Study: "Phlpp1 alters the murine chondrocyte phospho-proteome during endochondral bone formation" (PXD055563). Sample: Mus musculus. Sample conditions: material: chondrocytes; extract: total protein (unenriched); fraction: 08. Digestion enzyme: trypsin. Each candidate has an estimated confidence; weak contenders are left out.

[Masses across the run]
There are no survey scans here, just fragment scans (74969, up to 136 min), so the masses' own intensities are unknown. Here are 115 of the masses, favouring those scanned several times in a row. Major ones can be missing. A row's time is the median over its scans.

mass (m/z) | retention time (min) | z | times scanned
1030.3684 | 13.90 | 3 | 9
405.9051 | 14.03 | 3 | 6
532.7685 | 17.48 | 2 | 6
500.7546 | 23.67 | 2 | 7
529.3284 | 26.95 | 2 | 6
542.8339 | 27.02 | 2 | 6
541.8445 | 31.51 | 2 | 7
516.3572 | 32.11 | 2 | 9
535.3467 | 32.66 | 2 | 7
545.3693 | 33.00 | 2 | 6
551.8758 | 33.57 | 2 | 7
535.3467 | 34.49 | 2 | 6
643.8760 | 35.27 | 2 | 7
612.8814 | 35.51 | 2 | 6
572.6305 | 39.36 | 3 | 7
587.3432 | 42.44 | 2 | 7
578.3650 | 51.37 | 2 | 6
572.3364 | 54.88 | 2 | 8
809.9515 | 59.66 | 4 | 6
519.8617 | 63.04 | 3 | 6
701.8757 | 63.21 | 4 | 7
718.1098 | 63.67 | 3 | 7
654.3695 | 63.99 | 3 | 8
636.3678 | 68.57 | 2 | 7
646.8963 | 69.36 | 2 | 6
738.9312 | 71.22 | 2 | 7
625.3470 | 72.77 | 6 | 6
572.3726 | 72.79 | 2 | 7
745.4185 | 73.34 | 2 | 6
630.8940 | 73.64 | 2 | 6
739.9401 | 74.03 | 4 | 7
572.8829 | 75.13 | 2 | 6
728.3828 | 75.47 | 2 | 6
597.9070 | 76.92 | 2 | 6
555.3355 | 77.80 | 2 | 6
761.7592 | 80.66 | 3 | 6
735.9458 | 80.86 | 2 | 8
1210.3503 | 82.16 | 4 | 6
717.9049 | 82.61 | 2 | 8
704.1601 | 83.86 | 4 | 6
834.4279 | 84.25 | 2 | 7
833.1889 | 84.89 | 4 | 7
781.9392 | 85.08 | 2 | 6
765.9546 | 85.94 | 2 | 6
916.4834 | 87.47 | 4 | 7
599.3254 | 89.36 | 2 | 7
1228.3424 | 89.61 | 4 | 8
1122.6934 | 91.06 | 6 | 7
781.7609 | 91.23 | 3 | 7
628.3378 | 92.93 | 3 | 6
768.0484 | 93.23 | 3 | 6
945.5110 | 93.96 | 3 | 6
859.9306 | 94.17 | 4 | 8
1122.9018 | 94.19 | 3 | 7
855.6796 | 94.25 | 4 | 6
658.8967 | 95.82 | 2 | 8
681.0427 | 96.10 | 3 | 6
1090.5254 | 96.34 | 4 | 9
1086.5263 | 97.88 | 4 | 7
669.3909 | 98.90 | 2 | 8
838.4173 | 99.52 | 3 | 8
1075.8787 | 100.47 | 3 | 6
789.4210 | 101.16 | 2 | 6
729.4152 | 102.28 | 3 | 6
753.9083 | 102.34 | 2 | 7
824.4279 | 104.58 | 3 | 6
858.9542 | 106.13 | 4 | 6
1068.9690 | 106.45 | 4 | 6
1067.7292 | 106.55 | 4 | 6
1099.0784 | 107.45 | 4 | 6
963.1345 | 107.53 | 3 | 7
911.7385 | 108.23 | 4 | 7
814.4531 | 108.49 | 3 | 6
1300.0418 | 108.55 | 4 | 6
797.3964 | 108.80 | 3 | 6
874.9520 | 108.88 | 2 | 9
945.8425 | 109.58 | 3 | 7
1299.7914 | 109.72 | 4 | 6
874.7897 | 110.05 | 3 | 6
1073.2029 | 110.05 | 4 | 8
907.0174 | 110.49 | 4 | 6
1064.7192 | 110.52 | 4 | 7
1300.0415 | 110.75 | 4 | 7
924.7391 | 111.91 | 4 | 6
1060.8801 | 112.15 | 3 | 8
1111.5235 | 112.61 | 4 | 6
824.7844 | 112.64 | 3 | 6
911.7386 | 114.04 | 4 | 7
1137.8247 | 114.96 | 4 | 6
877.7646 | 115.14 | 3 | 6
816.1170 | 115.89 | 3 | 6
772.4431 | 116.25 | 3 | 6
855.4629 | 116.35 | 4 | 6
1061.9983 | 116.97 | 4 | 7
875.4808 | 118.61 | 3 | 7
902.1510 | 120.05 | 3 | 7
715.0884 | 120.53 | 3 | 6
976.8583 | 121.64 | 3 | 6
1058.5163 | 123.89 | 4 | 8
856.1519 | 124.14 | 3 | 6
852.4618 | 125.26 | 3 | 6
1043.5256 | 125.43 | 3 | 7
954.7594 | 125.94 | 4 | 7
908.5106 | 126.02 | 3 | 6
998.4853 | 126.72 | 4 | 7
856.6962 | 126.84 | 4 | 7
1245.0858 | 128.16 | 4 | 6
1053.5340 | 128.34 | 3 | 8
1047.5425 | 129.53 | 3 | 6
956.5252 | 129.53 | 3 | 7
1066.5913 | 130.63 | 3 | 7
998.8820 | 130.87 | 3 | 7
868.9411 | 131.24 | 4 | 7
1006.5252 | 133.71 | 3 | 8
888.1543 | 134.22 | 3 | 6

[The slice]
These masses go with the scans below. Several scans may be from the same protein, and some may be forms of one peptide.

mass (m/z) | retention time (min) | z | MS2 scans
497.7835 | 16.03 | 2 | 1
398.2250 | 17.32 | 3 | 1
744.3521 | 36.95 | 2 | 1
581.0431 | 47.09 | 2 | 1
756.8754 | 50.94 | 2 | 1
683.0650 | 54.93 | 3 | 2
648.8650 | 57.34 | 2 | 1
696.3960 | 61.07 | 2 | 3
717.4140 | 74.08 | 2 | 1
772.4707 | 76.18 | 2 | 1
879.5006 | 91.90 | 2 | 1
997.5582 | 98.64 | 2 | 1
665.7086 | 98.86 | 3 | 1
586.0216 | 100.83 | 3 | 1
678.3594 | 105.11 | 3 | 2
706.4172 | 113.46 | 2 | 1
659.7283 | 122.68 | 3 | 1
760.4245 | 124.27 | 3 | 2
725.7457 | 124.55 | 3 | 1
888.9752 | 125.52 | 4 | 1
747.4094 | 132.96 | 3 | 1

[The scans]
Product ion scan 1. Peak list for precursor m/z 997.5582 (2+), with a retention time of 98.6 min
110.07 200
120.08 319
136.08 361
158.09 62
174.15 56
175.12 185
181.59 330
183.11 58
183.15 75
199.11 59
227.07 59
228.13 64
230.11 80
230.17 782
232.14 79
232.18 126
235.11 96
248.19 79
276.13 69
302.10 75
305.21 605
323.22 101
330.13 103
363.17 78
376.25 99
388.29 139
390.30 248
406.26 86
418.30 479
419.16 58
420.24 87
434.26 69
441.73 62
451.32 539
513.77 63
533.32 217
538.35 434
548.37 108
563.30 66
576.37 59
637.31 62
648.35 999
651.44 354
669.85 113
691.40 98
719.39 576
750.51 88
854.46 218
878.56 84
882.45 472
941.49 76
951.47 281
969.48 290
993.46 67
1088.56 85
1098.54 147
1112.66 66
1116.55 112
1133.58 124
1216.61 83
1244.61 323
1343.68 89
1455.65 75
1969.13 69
Candidates:
1) (tmtpro)-LDDAYSFQVISK(tmtpro), probability 99%
Source protein: HEAT repeat-containing protein 1 (Heatr1, G3X9B1)
Marked peaks: 451.32: y1 | 538.35: y2 | 651.44: y3 | 750.51: y4 | 878.56: y5 | 1112.66: y7 | 418.30: b1 | 533.32: b2 | 648.35: b3 | 719.39: b4 | 882.45: b5 | 969.48: b6 | 1116.55: b7 | 1244.61: b8 | 1343.68: b9 | 951.47: b6-H2O | 1098.54: b7-H2O | 390.30: a1 | 691.40: a4 | 854.46: a5 | 941.49: a6 | 1088.56: a7 | 1216.61: a8 | 228.13: internal QV | 235.11: internal AY | 276.13: internal FQ | 302.10: internal DDA | 363.17: internal SFQ | 120.08: imm(F) | 136.08: imm(Y) | 305.21: intact tag

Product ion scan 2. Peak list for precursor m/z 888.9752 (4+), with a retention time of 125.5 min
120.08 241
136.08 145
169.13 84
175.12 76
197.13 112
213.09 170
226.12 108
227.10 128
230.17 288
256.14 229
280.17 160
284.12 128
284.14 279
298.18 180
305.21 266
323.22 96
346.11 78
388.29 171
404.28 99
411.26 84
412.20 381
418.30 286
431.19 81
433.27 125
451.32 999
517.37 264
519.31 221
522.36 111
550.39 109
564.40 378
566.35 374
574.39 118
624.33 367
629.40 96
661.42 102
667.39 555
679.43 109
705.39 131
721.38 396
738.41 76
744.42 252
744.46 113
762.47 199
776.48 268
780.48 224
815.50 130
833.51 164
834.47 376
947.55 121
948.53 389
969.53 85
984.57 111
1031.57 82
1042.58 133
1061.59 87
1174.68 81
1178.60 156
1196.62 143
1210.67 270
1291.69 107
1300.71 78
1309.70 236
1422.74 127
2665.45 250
Candidates:
1) (tmtpro)-LVGSTADM(ox)TLPWQPVTLPDPEGFLTDK(tmtpro), probability 99%
Source protein: Interferon regulatory factor 3 (Irf3, P70671)
Marked peaks: 451.32: y1 | 566.35: y2 | 667.39: y3 | 780.48: y4 | 984.57: y6 | 1210.67: y8 | 1422.74: y10 | 418.30: b1 | 517.37: b2 | 574.39: b3 | 661.42: b4 | 762.47: b5 | 833.51: b6 | 948.53: b7 | 1196.62: b9 | 1309.70: b10 | 744.46: b5-H2O | 815.50: b6-H2O | 1031.57: b8-CH4SO | 1178.60: b9-H2O | 1291.69: b10-H2O | 169.13: internal PV-CO | 197.13: internal PV | 213.09: internal PD | 226.12: internal QP | 227.10: internal PE | 256.14: internal PW-CO | 280.17: internal PVT-H2O | 284.12: internal PEG | 284.14: internal PW | 298.18: internal PVT | 411.26: internal PVTL | 412.20: internal PWQ | 431.19: internal PEGF | 120.08: imm(F) | 305.21: intact tag
Probably mixed in: (tmtpro)-QPVDPQLLGIPDYFDIVK(tmtpro)/3 at m/z 889.17, with 550.39: y2 | 629.40: b3 | 744.42: b4 | 969.53: b6 | 1300.71: y8

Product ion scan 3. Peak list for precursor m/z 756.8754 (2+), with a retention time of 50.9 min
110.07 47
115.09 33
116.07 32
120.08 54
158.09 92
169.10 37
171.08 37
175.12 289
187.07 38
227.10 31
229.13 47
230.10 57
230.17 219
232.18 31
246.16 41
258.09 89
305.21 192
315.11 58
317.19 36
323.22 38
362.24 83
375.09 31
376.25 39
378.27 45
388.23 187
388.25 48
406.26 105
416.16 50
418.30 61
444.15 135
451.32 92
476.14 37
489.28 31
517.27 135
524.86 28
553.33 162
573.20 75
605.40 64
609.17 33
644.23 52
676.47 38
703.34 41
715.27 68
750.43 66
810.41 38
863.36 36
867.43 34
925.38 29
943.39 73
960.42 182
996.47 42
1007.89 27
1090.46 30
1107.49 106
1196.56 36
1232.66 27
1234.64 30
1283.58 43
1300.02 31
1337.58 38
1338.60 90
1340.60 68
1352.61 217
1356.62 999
Candidates:
1) (tmtpro)-TFPC(cam)GEEAAAR, probability 99%
Source protein: 182 kDa tankyrase-1-binding protein (Tnks1bp1, P58871)
Marked peaks: 175.12: y1 | 246.16: y2 | 317.19: y3 | 388.23: y4 | 517.27: y5 | 703.34: y7 | 863.36: y8 | 960.42: y9 | 1107.49: y10 | 406.26: b1 | 553.33: b2 | 810.41: b4 | 867.43: b5 | 996.47: b6 | 1196.56: b8 | 158.09: y1-NH3 | 229.13: y2-NH3 | 943.39: y9-NH3 | 1090.46: y10-NH3 | 378.27: a1 | 315.11: internal PC(cam)G | 444.15: internal PC(cam)GE | 476.14: internal C(cam)GEE | 573.20: internal PC(cam)GEE | 644.23: internal PC(cam)GEEA | 120.08: imm(F) | 305.21: intact tag

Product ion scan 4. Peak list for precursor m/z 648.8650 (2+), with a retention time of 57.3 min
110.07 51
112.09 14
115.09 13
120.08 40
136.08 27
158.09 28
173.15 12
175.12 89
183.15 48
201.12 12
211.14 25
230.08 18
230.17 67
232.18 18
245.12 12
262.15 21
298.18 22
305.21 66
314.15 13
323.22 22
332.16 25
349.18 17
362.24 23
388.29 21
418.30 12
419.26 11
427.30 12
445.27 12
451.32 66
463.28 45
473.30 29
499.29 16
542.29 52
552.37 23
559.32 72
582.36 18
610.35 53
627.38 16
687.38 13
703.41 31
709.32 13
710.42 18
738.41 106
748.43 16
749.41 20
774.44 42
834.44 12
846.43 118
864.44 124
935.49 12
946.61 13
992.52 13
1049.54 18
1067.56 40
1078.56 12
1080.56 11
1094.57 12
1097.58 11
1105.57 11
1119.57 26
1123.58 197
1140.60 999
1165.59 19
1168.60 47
Candidates:
1) (tmtpro)-GTFQPLSSR, probability 99%
Source protein: WD repeat-containing protein 46 (Wdr46, Q9Z0H1)
Marked peaks: 175.12: y1 | 262.15: y2 | 349.18: y3 | 559.32: y5 | 687.38: y6 | 834.44: y7 | 935.49: y8 | 362.24: b1 | 463.28: b2 | 610.35: b3 | 738.41: b4 | 158.09: y1-NH3 | 245.12: y2-NH3 | 332.16: y3-NH3 | 542.29: y5-NH3 | 445.27: b2-H2O | 582.36: a3 | 710.42: a4 | 298.18: internal PLS | 112.09: imm(R-NH3) | 120.08: imm(F) | 305.21: intact tag

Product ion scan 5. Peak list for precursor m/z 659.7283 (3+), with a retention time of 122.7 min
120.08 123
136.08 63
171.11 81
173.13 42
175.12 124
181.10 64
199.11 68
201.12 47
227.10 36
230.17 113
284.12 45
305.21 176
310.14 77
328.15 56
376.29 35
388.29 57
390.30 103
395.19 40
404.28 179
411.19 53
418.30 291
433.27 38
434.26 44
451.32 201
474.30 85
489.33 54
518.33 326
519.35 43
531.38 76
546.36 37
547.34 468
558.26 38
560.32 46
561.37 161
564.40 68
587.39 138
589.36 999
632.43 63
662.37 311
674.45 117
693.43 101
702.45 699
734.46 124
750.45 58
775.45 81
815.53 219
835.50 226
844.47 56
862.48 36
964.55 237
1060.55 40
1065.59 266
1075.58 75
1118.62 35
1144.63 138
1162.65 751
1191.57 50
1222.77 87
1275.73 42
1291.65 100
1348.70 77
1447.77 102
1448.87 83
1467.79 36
Candidates:
1) (tmtpro)-VNALLPTETFISVIR, probability 99%
Source protein: HEAT repeat-containing protein 1 (Heatr1, G3X9B1)
Marked peaks: 175.12: y1 | 474.30: y4 | 587.39: y5 | 734.46: y6 | 835.50: y7 | 964.55: y8 | 1065.59: y9 | 1162.65: y10 | 1275.73: y11 | 404.28: b1 | 518.33: b2 | 589.36: b3 | 702.45: b4 | 815.53: b5 | 1144.63: y10-H2O | 376.29: a1 | 561.37: a3 | 674.45: a4 | 171.11: internal PT-CO | 173.13: internal IS-CO | 181.10: internal PT-H2O | 199.11: internal PT | 201.12: internal IS | 310.14: internal PTE-H2O | 328.15: internal PTE | 120.08: imm(F) | 305.21: intact tag

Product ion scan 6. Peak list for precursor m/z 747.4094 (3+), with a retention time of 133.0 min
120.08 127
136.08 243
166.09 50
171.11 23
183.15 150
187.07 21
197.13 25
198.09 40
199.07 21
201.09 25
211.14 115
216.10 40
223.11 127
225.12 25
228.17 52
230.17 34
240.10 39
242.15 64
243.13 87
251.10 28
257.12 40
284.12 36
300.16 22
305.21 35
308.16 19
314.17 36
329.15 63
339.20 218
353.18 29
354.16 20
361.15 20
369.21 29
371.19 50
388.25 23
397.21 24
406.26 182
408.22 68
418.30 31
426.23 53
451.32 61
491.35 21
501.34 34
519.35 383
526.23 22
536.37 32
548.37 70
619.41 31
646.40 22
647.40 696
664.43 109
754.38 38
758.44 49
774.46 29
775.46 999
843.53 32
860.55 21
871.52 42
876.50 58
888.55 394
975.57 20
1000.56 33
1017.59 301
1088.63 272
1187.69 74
Candidates:
1) (tmtpro)-TIQQLEAVLGEPLQSYF, probability 99%
Source protein: HEAT repeat-containing protein 1 (Heatr1, G3X9B1)
Marked peaks: 166.09: y1 | 329.15: y2 | 754.38: y6 | 406.26: b1 | 519.35: b2 | 647.40: b3 | 775.46: b4 | 888.55: b5 | 1017.59: b6 | 1088.63: b7 | 1187.69: b8 | 526.23: y4-H2O | 501.34: b2-H2O | 758.44: b4-NH3 | 871.52: b5-NH3 | 1000.56: b6-NH3 | 491.35: a2 | 619.41: a3 | 860.55: a5 | 171.11: internal AV | 183.15: internal PL-CO | 187.07: internal GE | 198.09: internal QS-H2O | 201.09: internal EA | 211.14: internal PL | 216.10: internal QS | 223.11: internal SY-CO | 225.12: internal LE-H2O | 242.15: internal IQ | 243.13: internal LE | 251.10: internal SY | 257.12: internal QQ | 284.12: internal GEP | 300.16: internal EAV | 314.17: internal LEA | 339.20: internal PLQ | 353.18: internal QLE-H2O | 371.19: internal QLE | 397.21: internal LGEP | 426.23: internal PLQS | 120.08: imm(F) | 136.08: imm(Y) | 305.21: intact tag

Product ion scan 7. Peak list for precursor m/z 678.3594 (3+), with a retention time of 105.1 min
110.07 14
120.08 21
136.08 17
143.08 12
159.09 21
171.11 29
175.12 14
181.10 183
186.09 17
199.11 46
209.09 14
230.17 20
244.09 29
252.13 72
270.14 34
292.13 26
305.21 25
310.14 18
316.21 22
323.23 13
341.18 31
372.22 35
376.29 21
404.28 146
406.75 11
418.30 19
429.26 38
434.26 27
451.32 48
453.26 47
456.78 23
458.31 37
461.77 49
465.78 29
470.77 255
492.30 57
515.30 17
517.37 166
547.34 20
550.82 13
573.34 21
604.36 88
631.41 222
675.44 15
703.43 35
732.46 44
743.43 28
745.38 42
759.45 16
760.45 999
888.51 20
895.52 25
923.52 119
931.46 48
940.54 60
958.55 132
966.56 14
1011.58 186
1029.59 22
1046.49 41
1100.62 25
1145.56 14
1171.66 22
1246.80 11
Candidates:
1) (tmtpro)-ELGVGQVDWGDDLGLR, probability 99%
Source protein: 182 kDa tankyrase-1-binding protein (Tnks1bp1, P58871)
Marked peaks: 175.12: y1 | 458.31: y4 | 573.34: y5 | 745.38: y7 | 931.46: y8 | 1046.49: y9 | 1145.56: y10 | 434.26: b1 | 547.34: b2 | 604.36: b3 | 703.43: b4 | 760.45: b5 | 888.51: b6 | 675.44: a4 | 732.46: a5 | 159.09: imm(W) | 305.21: intact tag

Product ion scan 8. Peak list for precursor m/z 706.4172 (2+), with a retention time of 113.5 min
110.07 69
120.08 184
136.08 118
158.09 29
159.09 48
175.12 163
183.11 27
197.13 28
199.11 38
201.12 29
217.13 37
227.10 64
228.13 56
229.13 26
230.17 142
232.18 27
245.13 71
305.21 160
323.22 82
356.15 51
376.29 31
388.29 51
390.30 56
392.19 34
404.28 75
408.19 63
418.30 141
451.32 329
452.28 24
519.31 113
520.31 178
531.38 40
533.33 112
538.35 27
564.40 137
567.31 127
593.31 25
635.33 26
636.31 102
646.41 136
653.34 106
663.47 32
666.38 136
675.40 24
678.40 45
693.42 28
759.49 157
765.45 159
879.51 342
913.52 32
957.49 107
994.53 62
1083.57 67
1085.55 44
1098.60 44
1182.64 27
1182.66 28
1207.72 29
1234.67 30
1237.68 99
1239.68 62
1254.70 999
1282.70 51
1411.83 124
Candidates:
1) (tmtpro)-LDLLPFYAR, probability 99%
Source protein: Regulator of nonsense transcripts 2 (Upf2, A2AT37)
Marked peaks: 175.12: y1 | 653.34: y5 | 879.51: y7 | 994.53: y8 | 418.30: b1 | 533.33: b2 | 646.41: b3 | 759.49: b4 | 158.09: y1-NH3 | 229.13: y2-NH3 | 392.19: y3-NH3 | 636.31: y5-NH3 | 390.30: a1 | 1411.83: precursor | 408.19: internal PFY | 120.08: imm(F) | 136.08: imm(Y) | 305.21: intact tag

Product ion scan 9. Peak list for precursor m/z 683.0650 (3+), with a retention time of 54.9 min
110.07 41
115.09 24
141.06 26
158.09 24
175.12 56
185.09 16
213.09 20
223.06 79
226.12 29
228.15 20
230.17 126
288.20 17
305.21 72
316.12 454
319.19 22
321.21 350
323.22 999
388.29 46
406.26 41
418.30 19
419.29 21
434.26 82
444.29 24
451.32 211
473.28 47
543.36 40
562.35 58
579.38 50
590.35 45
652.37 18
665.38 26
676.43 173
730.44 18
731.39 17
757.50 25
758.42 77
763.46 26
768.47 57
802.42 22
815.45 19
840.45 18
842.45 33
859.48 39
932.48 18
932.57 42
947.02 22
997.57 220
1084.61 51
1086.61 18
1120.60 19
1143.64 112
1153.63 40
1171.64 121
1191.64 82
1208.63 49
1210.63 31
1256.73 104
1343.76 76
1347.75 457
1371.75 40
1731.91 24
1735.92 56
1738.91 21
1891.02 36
Candidates:
1) (tmtpro)-RVPGAPDSSLSPQK(tmtpro), probability 99%
Source protein: S-adenosyl-L-methionine-dependent tRNA 4-demethylwyosine synthase TYW1 (Tyw1, Q8BJM7)
Marked peaks: 451.32: y1 | 579.38: y2 | 676.43: y3 | 763.46: y4 | 997.57: b7 | 1084.61: b8 | 1171.64: b9 | 1371.75: b11 | 562.35: y2-NH3 | 473.28: y6-H2O(2+) | 543.36: b2-NH3 | 768.47: b5-NH3 | 1153.63: b9-H2O | 1143.64: a9 | 1343.76: a11 | 226.12: internal PGA | 305.21: intact tag

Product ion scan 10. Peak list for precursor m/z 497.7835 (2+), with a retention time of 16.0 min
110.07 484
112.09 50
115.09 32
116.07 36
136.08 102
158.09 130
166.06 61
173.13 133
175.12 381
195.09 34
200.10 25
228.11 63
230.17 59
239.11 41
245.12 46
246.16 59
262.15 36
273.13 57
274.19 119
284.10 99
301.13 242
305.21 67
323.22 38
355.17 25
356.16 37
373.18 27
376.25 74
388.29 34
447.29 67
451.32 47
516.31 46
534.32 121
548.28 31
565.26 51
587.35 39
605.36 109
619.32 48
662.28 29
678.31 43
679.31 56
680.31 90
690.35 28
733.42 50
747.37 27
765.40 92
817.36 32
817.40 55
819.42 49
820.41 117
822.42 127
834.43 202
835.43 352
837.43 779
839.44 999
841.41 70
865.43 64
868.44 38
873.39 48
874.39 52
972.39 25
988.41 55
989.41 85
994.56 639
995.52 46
Candidates:
1) (tmtpro)-AASAQSR, probability 99%
Source protein: 3-ketoacyl-CoA thiolase A, peroxisomal (Acaa1a, Q921H8) (or a close relative)
Marked peaks: 175.12: y1 | 262.15: y2 | 548.28: y5 | 619.32: y6 | 376.25: b1 | 447.29: b2 | 534.32: b3 | 605.36: b4 | 733.42: b5 | 158.09: y1-NH3 | 245.12: y2-NH3 | 373.18: y3-NH3 | 516.31: b3-H2O | 587.35: b4-H2O | 994.56: precursor | 112.09: imm(R-NH3) | 305.21: intact tag

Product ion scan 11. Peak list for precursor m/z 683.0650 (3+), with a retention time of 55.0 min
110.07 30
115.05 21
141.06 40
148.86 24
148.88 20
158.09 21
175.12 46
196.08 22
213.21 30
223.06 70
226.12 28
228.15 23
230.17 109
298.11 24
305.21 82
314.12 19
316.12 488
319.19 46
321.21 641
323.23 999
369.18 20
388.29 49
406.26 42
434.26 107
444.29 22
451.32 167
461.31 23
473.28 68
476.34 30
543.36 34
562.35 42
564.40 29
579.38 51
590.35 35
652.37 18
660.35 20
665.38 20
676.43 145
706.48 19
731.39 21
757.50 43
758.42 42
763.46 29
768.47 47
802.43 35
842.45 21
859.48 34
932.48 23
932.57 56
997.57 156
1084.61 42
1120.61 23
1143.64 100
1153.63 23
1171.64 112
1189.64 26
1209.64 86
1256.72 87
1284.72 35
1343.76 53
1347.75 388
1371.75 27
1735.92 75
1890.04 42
Same precursor as scan 9 and at about the same time. Shared peaks include that scan's b7, b8, b9, b11, y1, y2, y3 and y4.
Candidates:
1) (tmtpro)-RVPGAPDSSLSPQK(tmtpro), probability 99%
Source protein: S-adenosyl-L-methionine-dependent tRNA 4-demethylwyosine synthase TYW1 (Tyw1, Q8BJM7)
Marked peaks: 451.32: y1 | 579.38: y2 | 676.43: y3 | 763.46: y4 | 461.31: b1 | 997.57: b7 | 1084.61: b8 | 1171.64: b9 | 1284.72: b10 | 1371.75: b11 | 562.35: y2-NH3 | 473.28: y6-H2O(2+) | 543.36: b2-NH3 | 768.47: b5-NH3 | 1153.63: b9-H2O | 1143.64: a9 | 1256.72: a10 | 1343.76: a11 | 305.21: intact tag

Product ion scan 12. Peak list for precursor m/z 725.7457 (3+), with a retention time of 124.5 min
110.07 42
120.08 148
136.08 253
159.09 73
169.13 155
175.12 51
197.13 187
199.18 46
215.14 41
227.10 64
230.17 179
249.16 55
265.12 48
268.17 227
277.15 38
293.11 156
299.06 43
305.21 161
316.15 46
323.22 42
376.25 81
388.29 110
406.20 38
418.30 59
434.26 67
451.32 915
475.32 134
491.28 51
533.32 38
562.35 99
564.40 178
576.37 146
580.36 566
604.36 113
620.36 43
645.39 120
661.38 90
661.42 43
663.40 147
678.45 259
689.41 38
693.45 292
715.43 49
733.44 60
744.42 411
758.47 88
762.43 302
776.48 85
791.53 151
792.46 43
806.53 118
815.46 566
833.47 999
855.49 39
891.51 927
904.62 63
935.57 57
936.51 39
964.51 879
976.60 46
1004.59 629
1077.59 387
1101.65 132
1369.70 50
Candidates:
1) (tmtpro)-EGLGTAMLYELIEK(tmtpro), probability 99%
Source protein: E3 ubiquitin-protein ligase RNF25 (Rnf25, Q9QZR0)
Marked peaks: 451.32: y1 | 580.36: y2 | 693.45: y3 | 806.53: y4 | 935.57: y5 | 434.26: b1 | 491.28: b2 | 604.36: b3 | 661.38: b4 | 762.43: b5 | 833.47: b6 | 964.51: b7 | 1077.59: b8 | 1369.70: b10 | 562.35: y2-H2O | 744.42: b5-H2O | 815.46: b6-H2O | 576.37: a3 | 936.51: a7 | 249.16: internal LY-CO | 265.12: internal YE-CO | 277.15: internal LY | 293.11: internal YE | 406.20: internal LYE | 136.08: imm(Y) | 305.21: intact tag
Probably mixed in: (tmtpro)-AVTSLDLPVAIINLK(tmtpro)/3 at m/z 725.79, with 475.32: b2 | 564.40: y2 | 663.40: b4 | 678.45: y3 | 776.48: b5 | 791.53: y4 | 891.51: b6 | 904.62: y5 | 1004.59: b7 | 1101.65: b8

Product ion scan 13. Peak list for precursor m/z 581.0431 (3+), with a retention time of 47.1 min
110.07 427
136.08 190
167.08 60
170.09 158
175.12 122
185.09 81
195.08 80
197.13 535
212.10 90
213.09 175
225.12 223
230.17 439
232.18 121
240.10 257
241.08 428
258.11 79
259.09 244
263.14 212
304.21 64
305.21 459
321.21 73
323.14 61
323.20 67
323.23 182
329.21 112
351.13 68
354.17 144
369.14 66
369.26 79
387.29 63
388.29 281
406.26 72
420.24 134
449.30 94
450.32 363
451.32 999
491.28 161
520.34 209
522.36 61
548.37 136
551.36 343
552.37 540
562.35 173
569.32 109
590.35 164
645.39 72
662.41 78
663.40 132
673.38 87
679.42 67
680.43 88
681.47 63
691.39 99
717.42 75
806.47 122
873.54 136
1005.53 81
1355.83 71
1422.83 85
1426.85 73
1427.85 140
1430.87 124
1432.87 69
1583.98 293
Candidates:
1) (tmtpro)-K(tmtpro)VVGSGGPK(tmtpro), probability 90%
Source protein: HEAT repeat-containing protein 1 (Heatr1, G3X9B1)
Marked peaks: 451.32: y1 | 548.37: y2 | 662.41: y4 | 806.47: y6 | 369.26: b1(2+) | 645.39: y4-NH3 | 323.20: y4-NH3(2+) | 305.21: intact tag

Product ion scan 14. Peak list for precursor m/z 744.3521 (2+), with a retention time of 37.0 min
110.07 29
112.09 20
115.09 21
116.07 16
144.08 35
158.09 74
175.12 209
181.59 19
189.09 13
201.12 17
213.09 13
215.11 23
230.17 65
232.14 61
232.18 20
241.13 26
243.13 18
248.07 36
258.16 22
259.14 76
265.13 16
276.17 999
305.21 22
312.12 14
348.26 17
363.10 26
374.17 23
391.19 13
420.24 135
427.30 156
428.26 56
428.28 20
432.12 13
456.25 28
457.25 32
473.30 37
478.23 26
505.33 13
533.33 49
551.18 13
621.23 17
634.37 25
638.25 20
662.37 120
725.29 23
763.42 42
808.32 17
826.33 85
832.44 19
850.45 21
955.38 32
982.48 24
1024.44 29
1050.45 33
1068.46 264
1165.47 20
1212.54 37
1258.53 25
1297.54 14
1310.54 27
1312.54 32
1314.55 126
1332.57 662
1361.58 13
Candidates:
1) (tmtpro)-DLETSC(cam)SDTR, probability 99%
Source protein: Dynactin subunit 1 (Dctn1, O08788)
Marked peaks: 175.12: y1 | 276.17: y2 | 391.19: y3 | 478.23: y4 | 638.25: y5 | 725.29: y6 | 826.33: y7 | 955.38: y8 | 1068.46: y9 | 420.24: b1 | 533.33: b2 | 662.37: b3 | 763.42: b4 | 850.45: b5 | 1212.54: b8 | 158.09: y1-NH3 | 258.16: y2-H2O | 259.14: y2-NH3 | 374.17: y3-NH3 | 621.23: y5-NH3 | 808.32: y7-H2O | 1050.45: y9-H2O | 832.44: b5-H2O | 505.33: a2 | 634.37: a3 | 189.09: internal TS | 243.13: internal LE | 248.07: internal SC(cam) | 363.10: internal C(cam)SD | 112.09: imm(R-NH3) | 305.21: intact tag

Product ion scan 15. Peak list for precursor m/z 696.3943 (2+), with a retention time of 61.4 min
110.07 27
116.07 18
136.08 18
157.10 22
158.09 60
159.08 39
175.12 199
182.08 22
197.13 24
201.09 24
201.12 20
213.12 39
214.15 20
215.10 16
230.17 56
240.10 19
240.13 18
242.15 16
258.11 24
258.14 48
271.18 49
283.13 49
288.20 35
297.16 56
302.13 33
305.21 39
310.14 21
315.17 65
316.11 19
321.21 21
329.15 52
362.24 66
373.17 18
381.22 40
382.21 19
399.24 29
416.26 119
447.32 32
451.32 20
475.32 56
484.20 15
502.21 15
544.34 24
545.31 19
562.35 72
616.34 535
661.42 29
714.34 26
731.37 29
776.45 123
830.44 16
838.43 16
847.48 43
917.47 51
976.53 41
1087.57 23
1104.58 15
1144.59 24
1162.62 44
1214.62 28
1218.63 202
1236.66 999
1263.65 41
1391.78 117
Candidates:
1) (tmtpro)-GISVDAEQIR, probability 99%
Source protein: HEAT repeat-containing protein 1 (Heatr1, G3X9B1)
Marked peaks: 175.12: y1 | 288.20: y2 | 416.26: y3 | 545.31: y4 | 616.34: y5 | 731.37: y6 | 830.44: y7 | 917.47: y8 | 362.24: b1 | 475.32: b2 | 562.35: b3 | 661.42: b4 | 776.45: b5 | 847.48: b6 | 976.53: b7 | 1104.58: b8 | 158.09: y1-NH3 | 271.18: y2-NH3 | 399.24: y3-NH3 | 714.34: y6-NH3 | 544.34: b3-H2O | 447.32: a2 | 1391.78: precursor | 201.09: internal AE | 201.12: internal IS | 214.15: internal QI-CO | 215.10: internal VD | 240.10: internal EQ-H2O | 242.15: internal QI | 258.11: internal EQ | 302.13: internal SVD | 316.11: internal DAE | 329.15: internal AEQ | 373.17: internal SVDA | 305.21: intact tag

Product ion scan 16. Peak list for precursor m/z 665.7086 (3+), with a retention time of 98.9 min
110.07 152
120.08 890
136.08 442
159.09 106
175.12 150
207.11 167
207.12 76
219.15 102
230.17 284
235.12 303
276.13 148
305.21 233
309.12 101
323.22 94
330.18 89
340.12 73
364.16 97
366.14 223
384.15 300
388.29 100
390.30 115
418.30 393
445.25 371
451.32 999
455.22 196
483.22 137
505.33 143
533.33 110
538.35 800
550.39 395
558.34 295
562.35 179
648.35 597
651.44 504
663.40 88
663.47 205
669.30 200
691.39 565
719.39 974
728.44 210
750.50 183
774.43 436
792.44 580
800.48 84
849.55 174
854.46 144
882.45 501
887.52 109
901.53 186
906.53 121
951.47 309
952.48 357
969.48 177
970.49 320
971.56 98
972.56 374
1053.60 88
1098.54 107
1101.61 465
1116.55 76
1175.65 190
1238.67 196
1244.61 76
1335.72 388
Candidates:
1) (tmtpro)-LDDAYSFQVISK(tmtpro) picked at isotope +1, probability 99%
Source protein: HEAT repeat-containing protein 1 (Heatr1, G3X9B1)
Marked peaks: 451.32: y1 | 538.35: y2 | 651.44: y3 | 750.50: y4 | 418.30: b1 | 533.33: b2 | 648.35: b3 | 719.39: b4 | 882.45: b5 | 969.48: b6 | 1116.55: b7 | 1244.61: b8 | 951.47: b6-H2O | 1098.54: b7-H2O | 390.30: a1 | 505.33: a2 | 691.39: a4 | 854.46: a5 | 276.13: internal FQ | 120.08: imm(F) | 136.08: imm(Y) | 305.21: intact tag | 952.48: b6-H2O M+1 | 970.49: b6 M+1

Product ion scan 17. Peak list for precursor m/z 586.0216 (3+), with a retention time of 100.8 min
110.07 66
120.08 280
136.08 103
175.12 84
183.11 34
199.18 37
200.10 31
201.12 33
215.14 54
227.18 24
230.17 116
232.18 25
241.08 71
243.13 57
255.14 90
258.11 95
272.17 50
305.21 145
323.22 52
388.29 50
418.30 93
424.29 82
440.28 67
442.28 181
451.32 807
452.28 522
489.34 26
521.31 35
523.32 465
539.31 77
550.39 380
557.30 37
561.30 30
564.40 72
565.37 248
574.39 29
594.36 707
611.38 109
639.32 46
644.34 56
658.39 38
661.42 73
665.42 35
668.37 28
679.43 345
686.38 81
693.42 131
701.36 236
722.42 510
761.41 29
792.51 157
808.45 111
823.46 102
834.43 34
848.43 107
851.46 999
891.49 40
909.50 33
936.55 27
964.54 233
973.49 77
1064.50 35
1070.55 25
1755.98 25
Candidates:
1) (tmtpro)-FAAQELIEVK(tmtpro), probability 99%
Source protein: N(6)-adenosine-methyltransferase catalytic subunit METTL3 (Mettl3, Q8C3P7)
Marked peaks: 451.32: y1 | 550.39: y2 | 679.43: y3 | 792.51: y4 | 452.28: b1 | 523.32: b2 | 594.36: b3 | 722.42: b4 | 851.46: b5 | 964.54: b6 | 661.42: y3-H2O | 834.43: b5-NH3 | 424.29: a1 | 823.46: a5 | 936.55: a6 | 199.18: internal LI-CO | 200.10: internal AQ | 215.14: internal EL-CO | 227.18: internal LI | 243.13: internal EL | 258.11: internal QE | 120.08: imm(F) | 305.21: intact tag
Probably mixed in: (tmtpro)-FLQDTFGSDGLPR/3 at m/z 586.31, with 175.12: y1 | 272.17: y2 | 442.28: y4 | 557.30: y5 | 565.37: b2 | 644.34: y6 | 701.36: y7 | 808.45: b4 | 848.43: y8 | 909.50: b5 | 1064.50: y10

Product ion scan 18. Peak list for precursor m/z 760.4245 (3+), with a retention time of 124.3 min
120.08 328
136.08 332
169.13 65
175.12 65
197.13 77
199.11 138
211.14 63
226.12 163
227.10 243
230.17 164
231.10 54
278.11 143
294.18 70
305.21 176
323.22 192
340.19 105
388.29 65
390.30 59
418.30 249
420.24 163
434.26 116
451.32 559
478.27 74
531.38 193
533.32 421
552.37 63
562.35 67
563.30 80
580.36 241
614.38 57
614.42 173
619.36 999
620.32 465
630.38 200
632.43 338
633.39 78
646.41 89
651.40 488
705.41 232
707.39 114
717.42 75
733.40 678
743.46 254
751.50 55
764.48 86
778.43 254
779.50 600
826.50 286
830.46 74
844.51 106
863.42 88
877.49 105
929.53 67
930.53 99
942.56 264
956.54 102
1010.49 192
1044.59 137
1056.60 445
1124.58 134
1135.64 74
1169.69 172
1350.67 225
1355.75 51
Candidates:
1) (tmtpro)-LLTFYNLADC(cam)IAEK(tmtpro), probability 99%
Source protein: HEAT repeat-containing protein 1 (Heatr1, G3X9B1)
Marked peaks: 451.32: y1 | 580.36: y2 | 651.40: y3 | 764.48: y4 | 418.30: b1 | 531.38: b2 | 632.43: b3 | 779.50: b4 | 942.56: b5 | 1056.60: b6 | 1169.69: b7 | 1355.75: b9 | 562.35: y2-H2O | 633.39: y3-H2O | 614.42: b3-H2O | 390.30: a1 | 751.50: a4 | 120.08: imm(F) | 136.08: imm(Y) | 305.21: intact tag
Probably mixed in: (tmtpro)-EEGLPVPELFEDPLFSR/3 at m/z 760.07, with 175.12: y1 | 563.30: b2 | 619.36: y5 | 620.32: b3 | 733.40: b4 | 830.46: b5 | 863.42: y7 | 929.53: b6 | 1010.49: y8

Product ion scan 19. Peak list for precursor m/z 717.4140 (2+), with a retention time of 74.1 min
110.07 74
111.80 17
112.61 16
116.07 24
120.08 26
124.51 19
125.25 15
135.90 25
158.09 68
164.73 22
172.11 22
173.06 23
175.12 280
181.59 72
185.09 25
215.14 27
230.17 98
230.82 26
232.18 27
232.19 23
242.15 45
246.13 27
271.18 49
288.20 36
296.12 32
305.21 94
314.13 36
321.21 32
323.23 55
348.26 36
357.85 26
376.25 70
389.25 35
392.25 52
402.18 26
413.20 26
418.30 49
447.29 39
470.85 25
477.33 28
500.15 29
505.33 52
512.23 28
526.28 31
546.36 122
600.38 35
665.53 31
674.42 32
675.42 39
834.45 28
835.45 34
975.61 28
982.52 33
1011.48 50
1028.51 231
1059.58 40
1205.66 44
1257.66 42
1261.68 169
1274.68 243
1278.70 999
Candidates:
1) (tmtpro)-AAVQC(cam)LQALR, probability 90%
Source protein: HEAT repeat-containing protein 1 (Heatr1, G3X9B1)
Marked peaks: 175.12: y1 | 288.20: y2 | 600.38: y5 | 376.25: b1 | 447.29: b2 | 546.36: b3 | 674.42: b4 | 834.45: b5 | 158.09: y1-NH3 | 271.18: y2-NH3 | 348.26: a1 | 305.21: intact tag

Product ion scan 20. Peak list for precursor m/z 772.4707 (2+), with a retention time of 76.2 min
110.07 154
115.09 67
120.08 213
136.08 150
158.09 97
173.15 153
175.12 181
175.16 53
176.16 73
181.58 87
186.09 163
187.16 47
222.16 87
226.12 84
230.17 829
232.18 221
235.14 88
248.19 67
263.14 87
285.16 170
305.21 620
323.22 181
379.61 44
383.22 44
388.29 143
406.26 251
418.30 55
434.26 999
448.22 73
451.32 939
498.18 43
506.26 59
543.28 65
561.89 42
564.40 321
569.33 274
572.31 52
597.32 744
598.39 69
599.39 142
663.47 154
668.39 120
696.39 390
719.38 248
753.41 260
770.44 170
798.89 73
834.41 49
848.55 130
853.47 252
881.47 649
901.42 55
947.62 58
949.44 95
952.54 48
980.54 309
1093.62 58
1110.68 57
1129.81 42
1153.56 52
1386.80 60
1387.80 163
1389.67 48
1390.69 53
Candidates:
1) (tmtpro)-EYVGQVLK(tmtpro), probability 99%
Source protein: Interferon regulatory factor 3 (Irf3, P70671)
Marked peaks: 451.32: y1 | 564.40: y2 | 663.47: y3 | 848.55: y5 | 947.62: y6 | 1110.68: y7 | 434.26: b1 | 597.32: b2 | 696.39: b3 | 753.41: b4 | 881.47: b5 | 980.54: b6 | 1093.62: b7 | 406.26: a1 | 569.33: a2 | 668.39: a3 | 853.47: a5 | 952.54: a6 | 158.09: internal GQ-CO | 186.09: internal GQ | 235.14: internal YV-CO | 263.14: internal YV | 285.16: internal VGQ | 448.22: internal YVGQ | 136.08: imm(Y) | 305.21: intact tag

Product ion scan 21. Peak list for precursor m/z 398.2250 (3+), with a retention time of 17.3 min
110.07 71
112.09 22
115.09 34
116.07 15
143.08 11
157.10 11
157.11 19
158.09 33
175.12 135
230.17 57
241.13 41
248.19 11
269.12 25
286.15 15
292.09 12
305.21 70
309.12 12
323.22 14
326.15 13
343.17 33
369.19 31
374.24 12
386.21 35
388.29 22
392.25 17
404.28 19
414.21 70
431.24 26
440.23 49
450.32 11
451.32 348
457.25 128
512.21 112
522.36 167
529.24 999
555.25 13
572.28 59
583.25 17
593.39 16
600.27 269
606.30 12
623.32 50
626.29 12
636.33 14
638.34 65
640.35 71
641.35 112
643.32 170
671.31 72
Candidates:
1) REGADAAAK(tmtpro), probability 99%
Source protein: Dynactin subunit 1 (Dctn1, O08788)
Marked peaks: 451.32: y1 | 522.36: y2 | 593.39: y3 | 286.15: b2 | 343.17: b3 | 414.21: b4 | 529.24: b5 | 600.27: b6 | 671.31: b7 | 269.12: b2-NH3 | 326.15: b3-NH3 | 512.21: b5-NH3 | 583.25: b6-NH3 | 386.21: a4 | 572.28: a6 | 643.32: a7 | 115.09: internal AA-CO | 143.08: internal AA | 112.09: imm(R-NH3) | 305.21: intact tag

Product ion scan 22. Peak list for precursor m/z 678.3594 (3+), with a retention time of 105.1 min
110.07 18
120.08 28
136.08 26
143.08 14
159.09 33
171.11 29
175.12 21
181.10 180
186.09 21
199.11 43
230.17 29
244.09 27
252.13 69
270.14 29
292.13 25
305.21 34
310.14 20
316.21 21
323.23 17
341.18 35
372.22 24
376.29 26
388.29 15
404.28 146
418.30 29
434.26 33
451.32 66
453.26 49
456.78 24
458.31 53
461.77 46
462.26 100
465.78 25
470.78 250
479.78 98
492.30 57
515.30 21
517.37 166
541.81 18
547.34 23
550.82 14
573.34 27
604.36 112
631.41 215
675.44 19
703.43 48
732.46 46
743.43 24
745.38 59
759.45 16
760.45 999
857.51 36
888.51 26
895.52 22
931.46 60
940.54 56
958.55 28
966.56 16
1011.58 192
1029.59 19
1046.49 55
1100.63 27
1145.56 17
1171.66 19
The same precursor as scan 7 and at about the same time. Shared peaks include that scan's b6, y1, y4, y5, y7, y8, y9 and y10.
Candidates:
1) (tmtpro)-ELGVGQVDWGDDLGLR, probability 99%
Source protein: 182 kDa tankyrase-1-binding protein (Tnks1bp1, P58871)
Marked peaks: 175.12: y1 | 458.31: y4 | 573.34: y5 | 745.38: y7 | 931.46: y8 | 1046.49: y9 | 1145.56: y10 | 434.26: b1 | 547.34: b2 | 604.36: b3 | 703.43: b4 | 760.45: b5 | 888.51: b6 | 675.44: a4 | 732.46: a5 | 159.09: imm(W) | 305.21: intact tag

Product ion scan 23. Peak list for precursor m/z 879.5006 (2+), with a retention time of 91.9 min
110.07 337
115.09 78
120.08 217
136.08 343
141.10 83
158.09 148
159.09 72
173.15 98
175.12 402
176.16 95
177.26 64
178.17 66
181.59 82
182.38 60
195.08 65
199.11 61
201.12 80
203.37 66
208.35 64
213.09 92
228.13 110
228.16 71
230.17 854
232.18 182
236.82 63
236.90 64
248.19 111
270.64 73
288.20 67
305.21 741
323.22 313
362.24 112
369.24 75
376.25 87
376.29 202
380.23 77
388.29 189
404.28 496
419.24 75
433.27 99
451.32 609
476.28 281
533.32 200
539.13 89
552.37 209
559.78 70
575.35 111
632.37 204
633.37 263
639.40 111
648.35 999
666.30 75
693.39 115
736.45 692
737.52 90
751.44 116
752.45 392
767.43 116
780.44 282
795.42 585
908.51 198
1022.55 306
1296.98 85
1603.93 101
Candidates:
1) (tmtpro)-VEDFLNPSTK(tmtpro), probability 99%
Source protein: EEF1A lysine methyltransferase 2 (Eef1akmt2, Q9D853)
Marked peaks: 451.32: y1 | 552.37: y2 | 639.40: y3 | 736.45: y4 | 404.28: b1 | 533.32: b2 | 648.35: b3 | 795.42: b4 | 908.51: b5 | 1022.55: b6 | 376.29: a1 | 767.43: a4 | 120.08: imm(F) | 305.21: intact tag

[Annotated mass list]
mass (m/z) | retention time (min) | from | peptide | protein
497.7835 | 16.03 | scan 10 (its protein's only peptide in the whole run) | (tmtpro)-AASAQSR | Acaa1a (or a close relative) (rests on one peptide)
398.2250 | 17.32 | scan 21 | REGADAAAK(tmtpro) | Dctn1
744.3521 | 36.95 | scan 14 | (tmtpro)-DLETSC(cam)SDTR | Dctn1
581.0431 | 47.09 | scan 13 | (tmtpro)-K(tmtpro)VVGSGGPK(tmtpro) | Heatr1
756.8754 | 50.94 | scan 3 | (tmtpro)-TFPC(cam)GEEAAAR | Tnks1bp1
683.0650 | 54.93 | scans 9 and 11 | (tmtpro)-RVPGAPDSSLSPQK(tmtpro) | Tyw1
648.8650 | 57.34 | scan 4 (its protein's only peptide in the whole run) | (tmtpro)-GTFQPLSSR | Wdr46 (rests on one peptide)
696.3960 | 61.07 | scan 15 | (tmtpro)-GISVDAEQIR | Heatr1
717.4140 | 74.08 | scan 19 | (tmtpro)-AAVQC(cam)LQALR | Heatr1
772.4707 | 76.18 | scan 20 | (tmtpro)-EYVGQVLK(tmtpro) | Irf3
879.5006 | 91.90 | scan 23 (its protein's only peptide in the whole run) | (tmtpro)-VEDFLNPSTK(tmtpro) | Eef1akmt2 (rests on one peptide)
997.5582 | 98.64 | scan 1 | (tmtpro)-LDDAYSFQVISK(tmtpro) | Heatr1
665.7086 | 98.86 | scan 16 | (tmtpro)-LDDAYSFQVISK(tmtpro) picked at isotope +1 | Heatr1
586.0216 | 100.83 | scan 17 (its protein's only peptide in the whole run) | (tmtpro)-FAAQELIEVK(tmtpro) | Mettl3 (rests on one peptide)
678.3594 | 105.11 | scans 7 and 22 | (tmtpro)-ELGVGQVDWGDDLGLR | Tnks1bp1
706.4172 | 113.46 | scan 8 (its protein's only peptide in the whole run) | (tmtpro)-LDLLPFYAR | Upf2 (rests on one peptide)
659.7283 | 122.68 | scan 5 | (tmtpro)-VNALLPTETFISVIR | Heatr1
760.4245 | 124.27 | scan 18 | (tmtpro)-LLTFYNLADC(cam)IAEK(tmtpro) | Heatr1
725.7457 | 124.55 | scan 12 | (tmtpro)-EGLGTAMLYELIEK(tmtpro) | Rnf25
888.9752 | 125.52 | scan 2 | (tmtpro)-LVGSTADM(ox)TLPWQPVTLPDPEGFLTDK(tmtpro) | Irf3
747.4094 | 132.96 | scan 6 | (tmtpro)-TIQQLEAVLGEPLQSYF | Heatr1

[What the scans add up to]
- Scans 1, 5, 6, 13, 15, 16, 18 and 19: 7 peptides of HEAT repeat-containing protein 1 (Heatr1, G3X9B1). These scans cover residues 937-946, 1153-1162, 1337-1348, 1532-1540, 1590-1604, 1932-1945 and 2127-2143 of its 2143 residues.
- Scans 2 and 20: 2 peptides of Interferon regulatory factor 3 (Irf3, P70671). These scans cover residues 222-248 and 252-259 of its 419 residues.
- Scans 3, 7 and 22: 2 peptides of 182 kDa tankyrase-1-binding protein (Tnks1bp1, P58871). These scans cover residues 403-413 and 1296-1311 of its 1720 residues.
- Scans 14 and 21: 2 peptides of Dynactin subunit 1 (Dctn1, O08788). These scans cover residues 119-127 and 786-795 of its 1281 residues.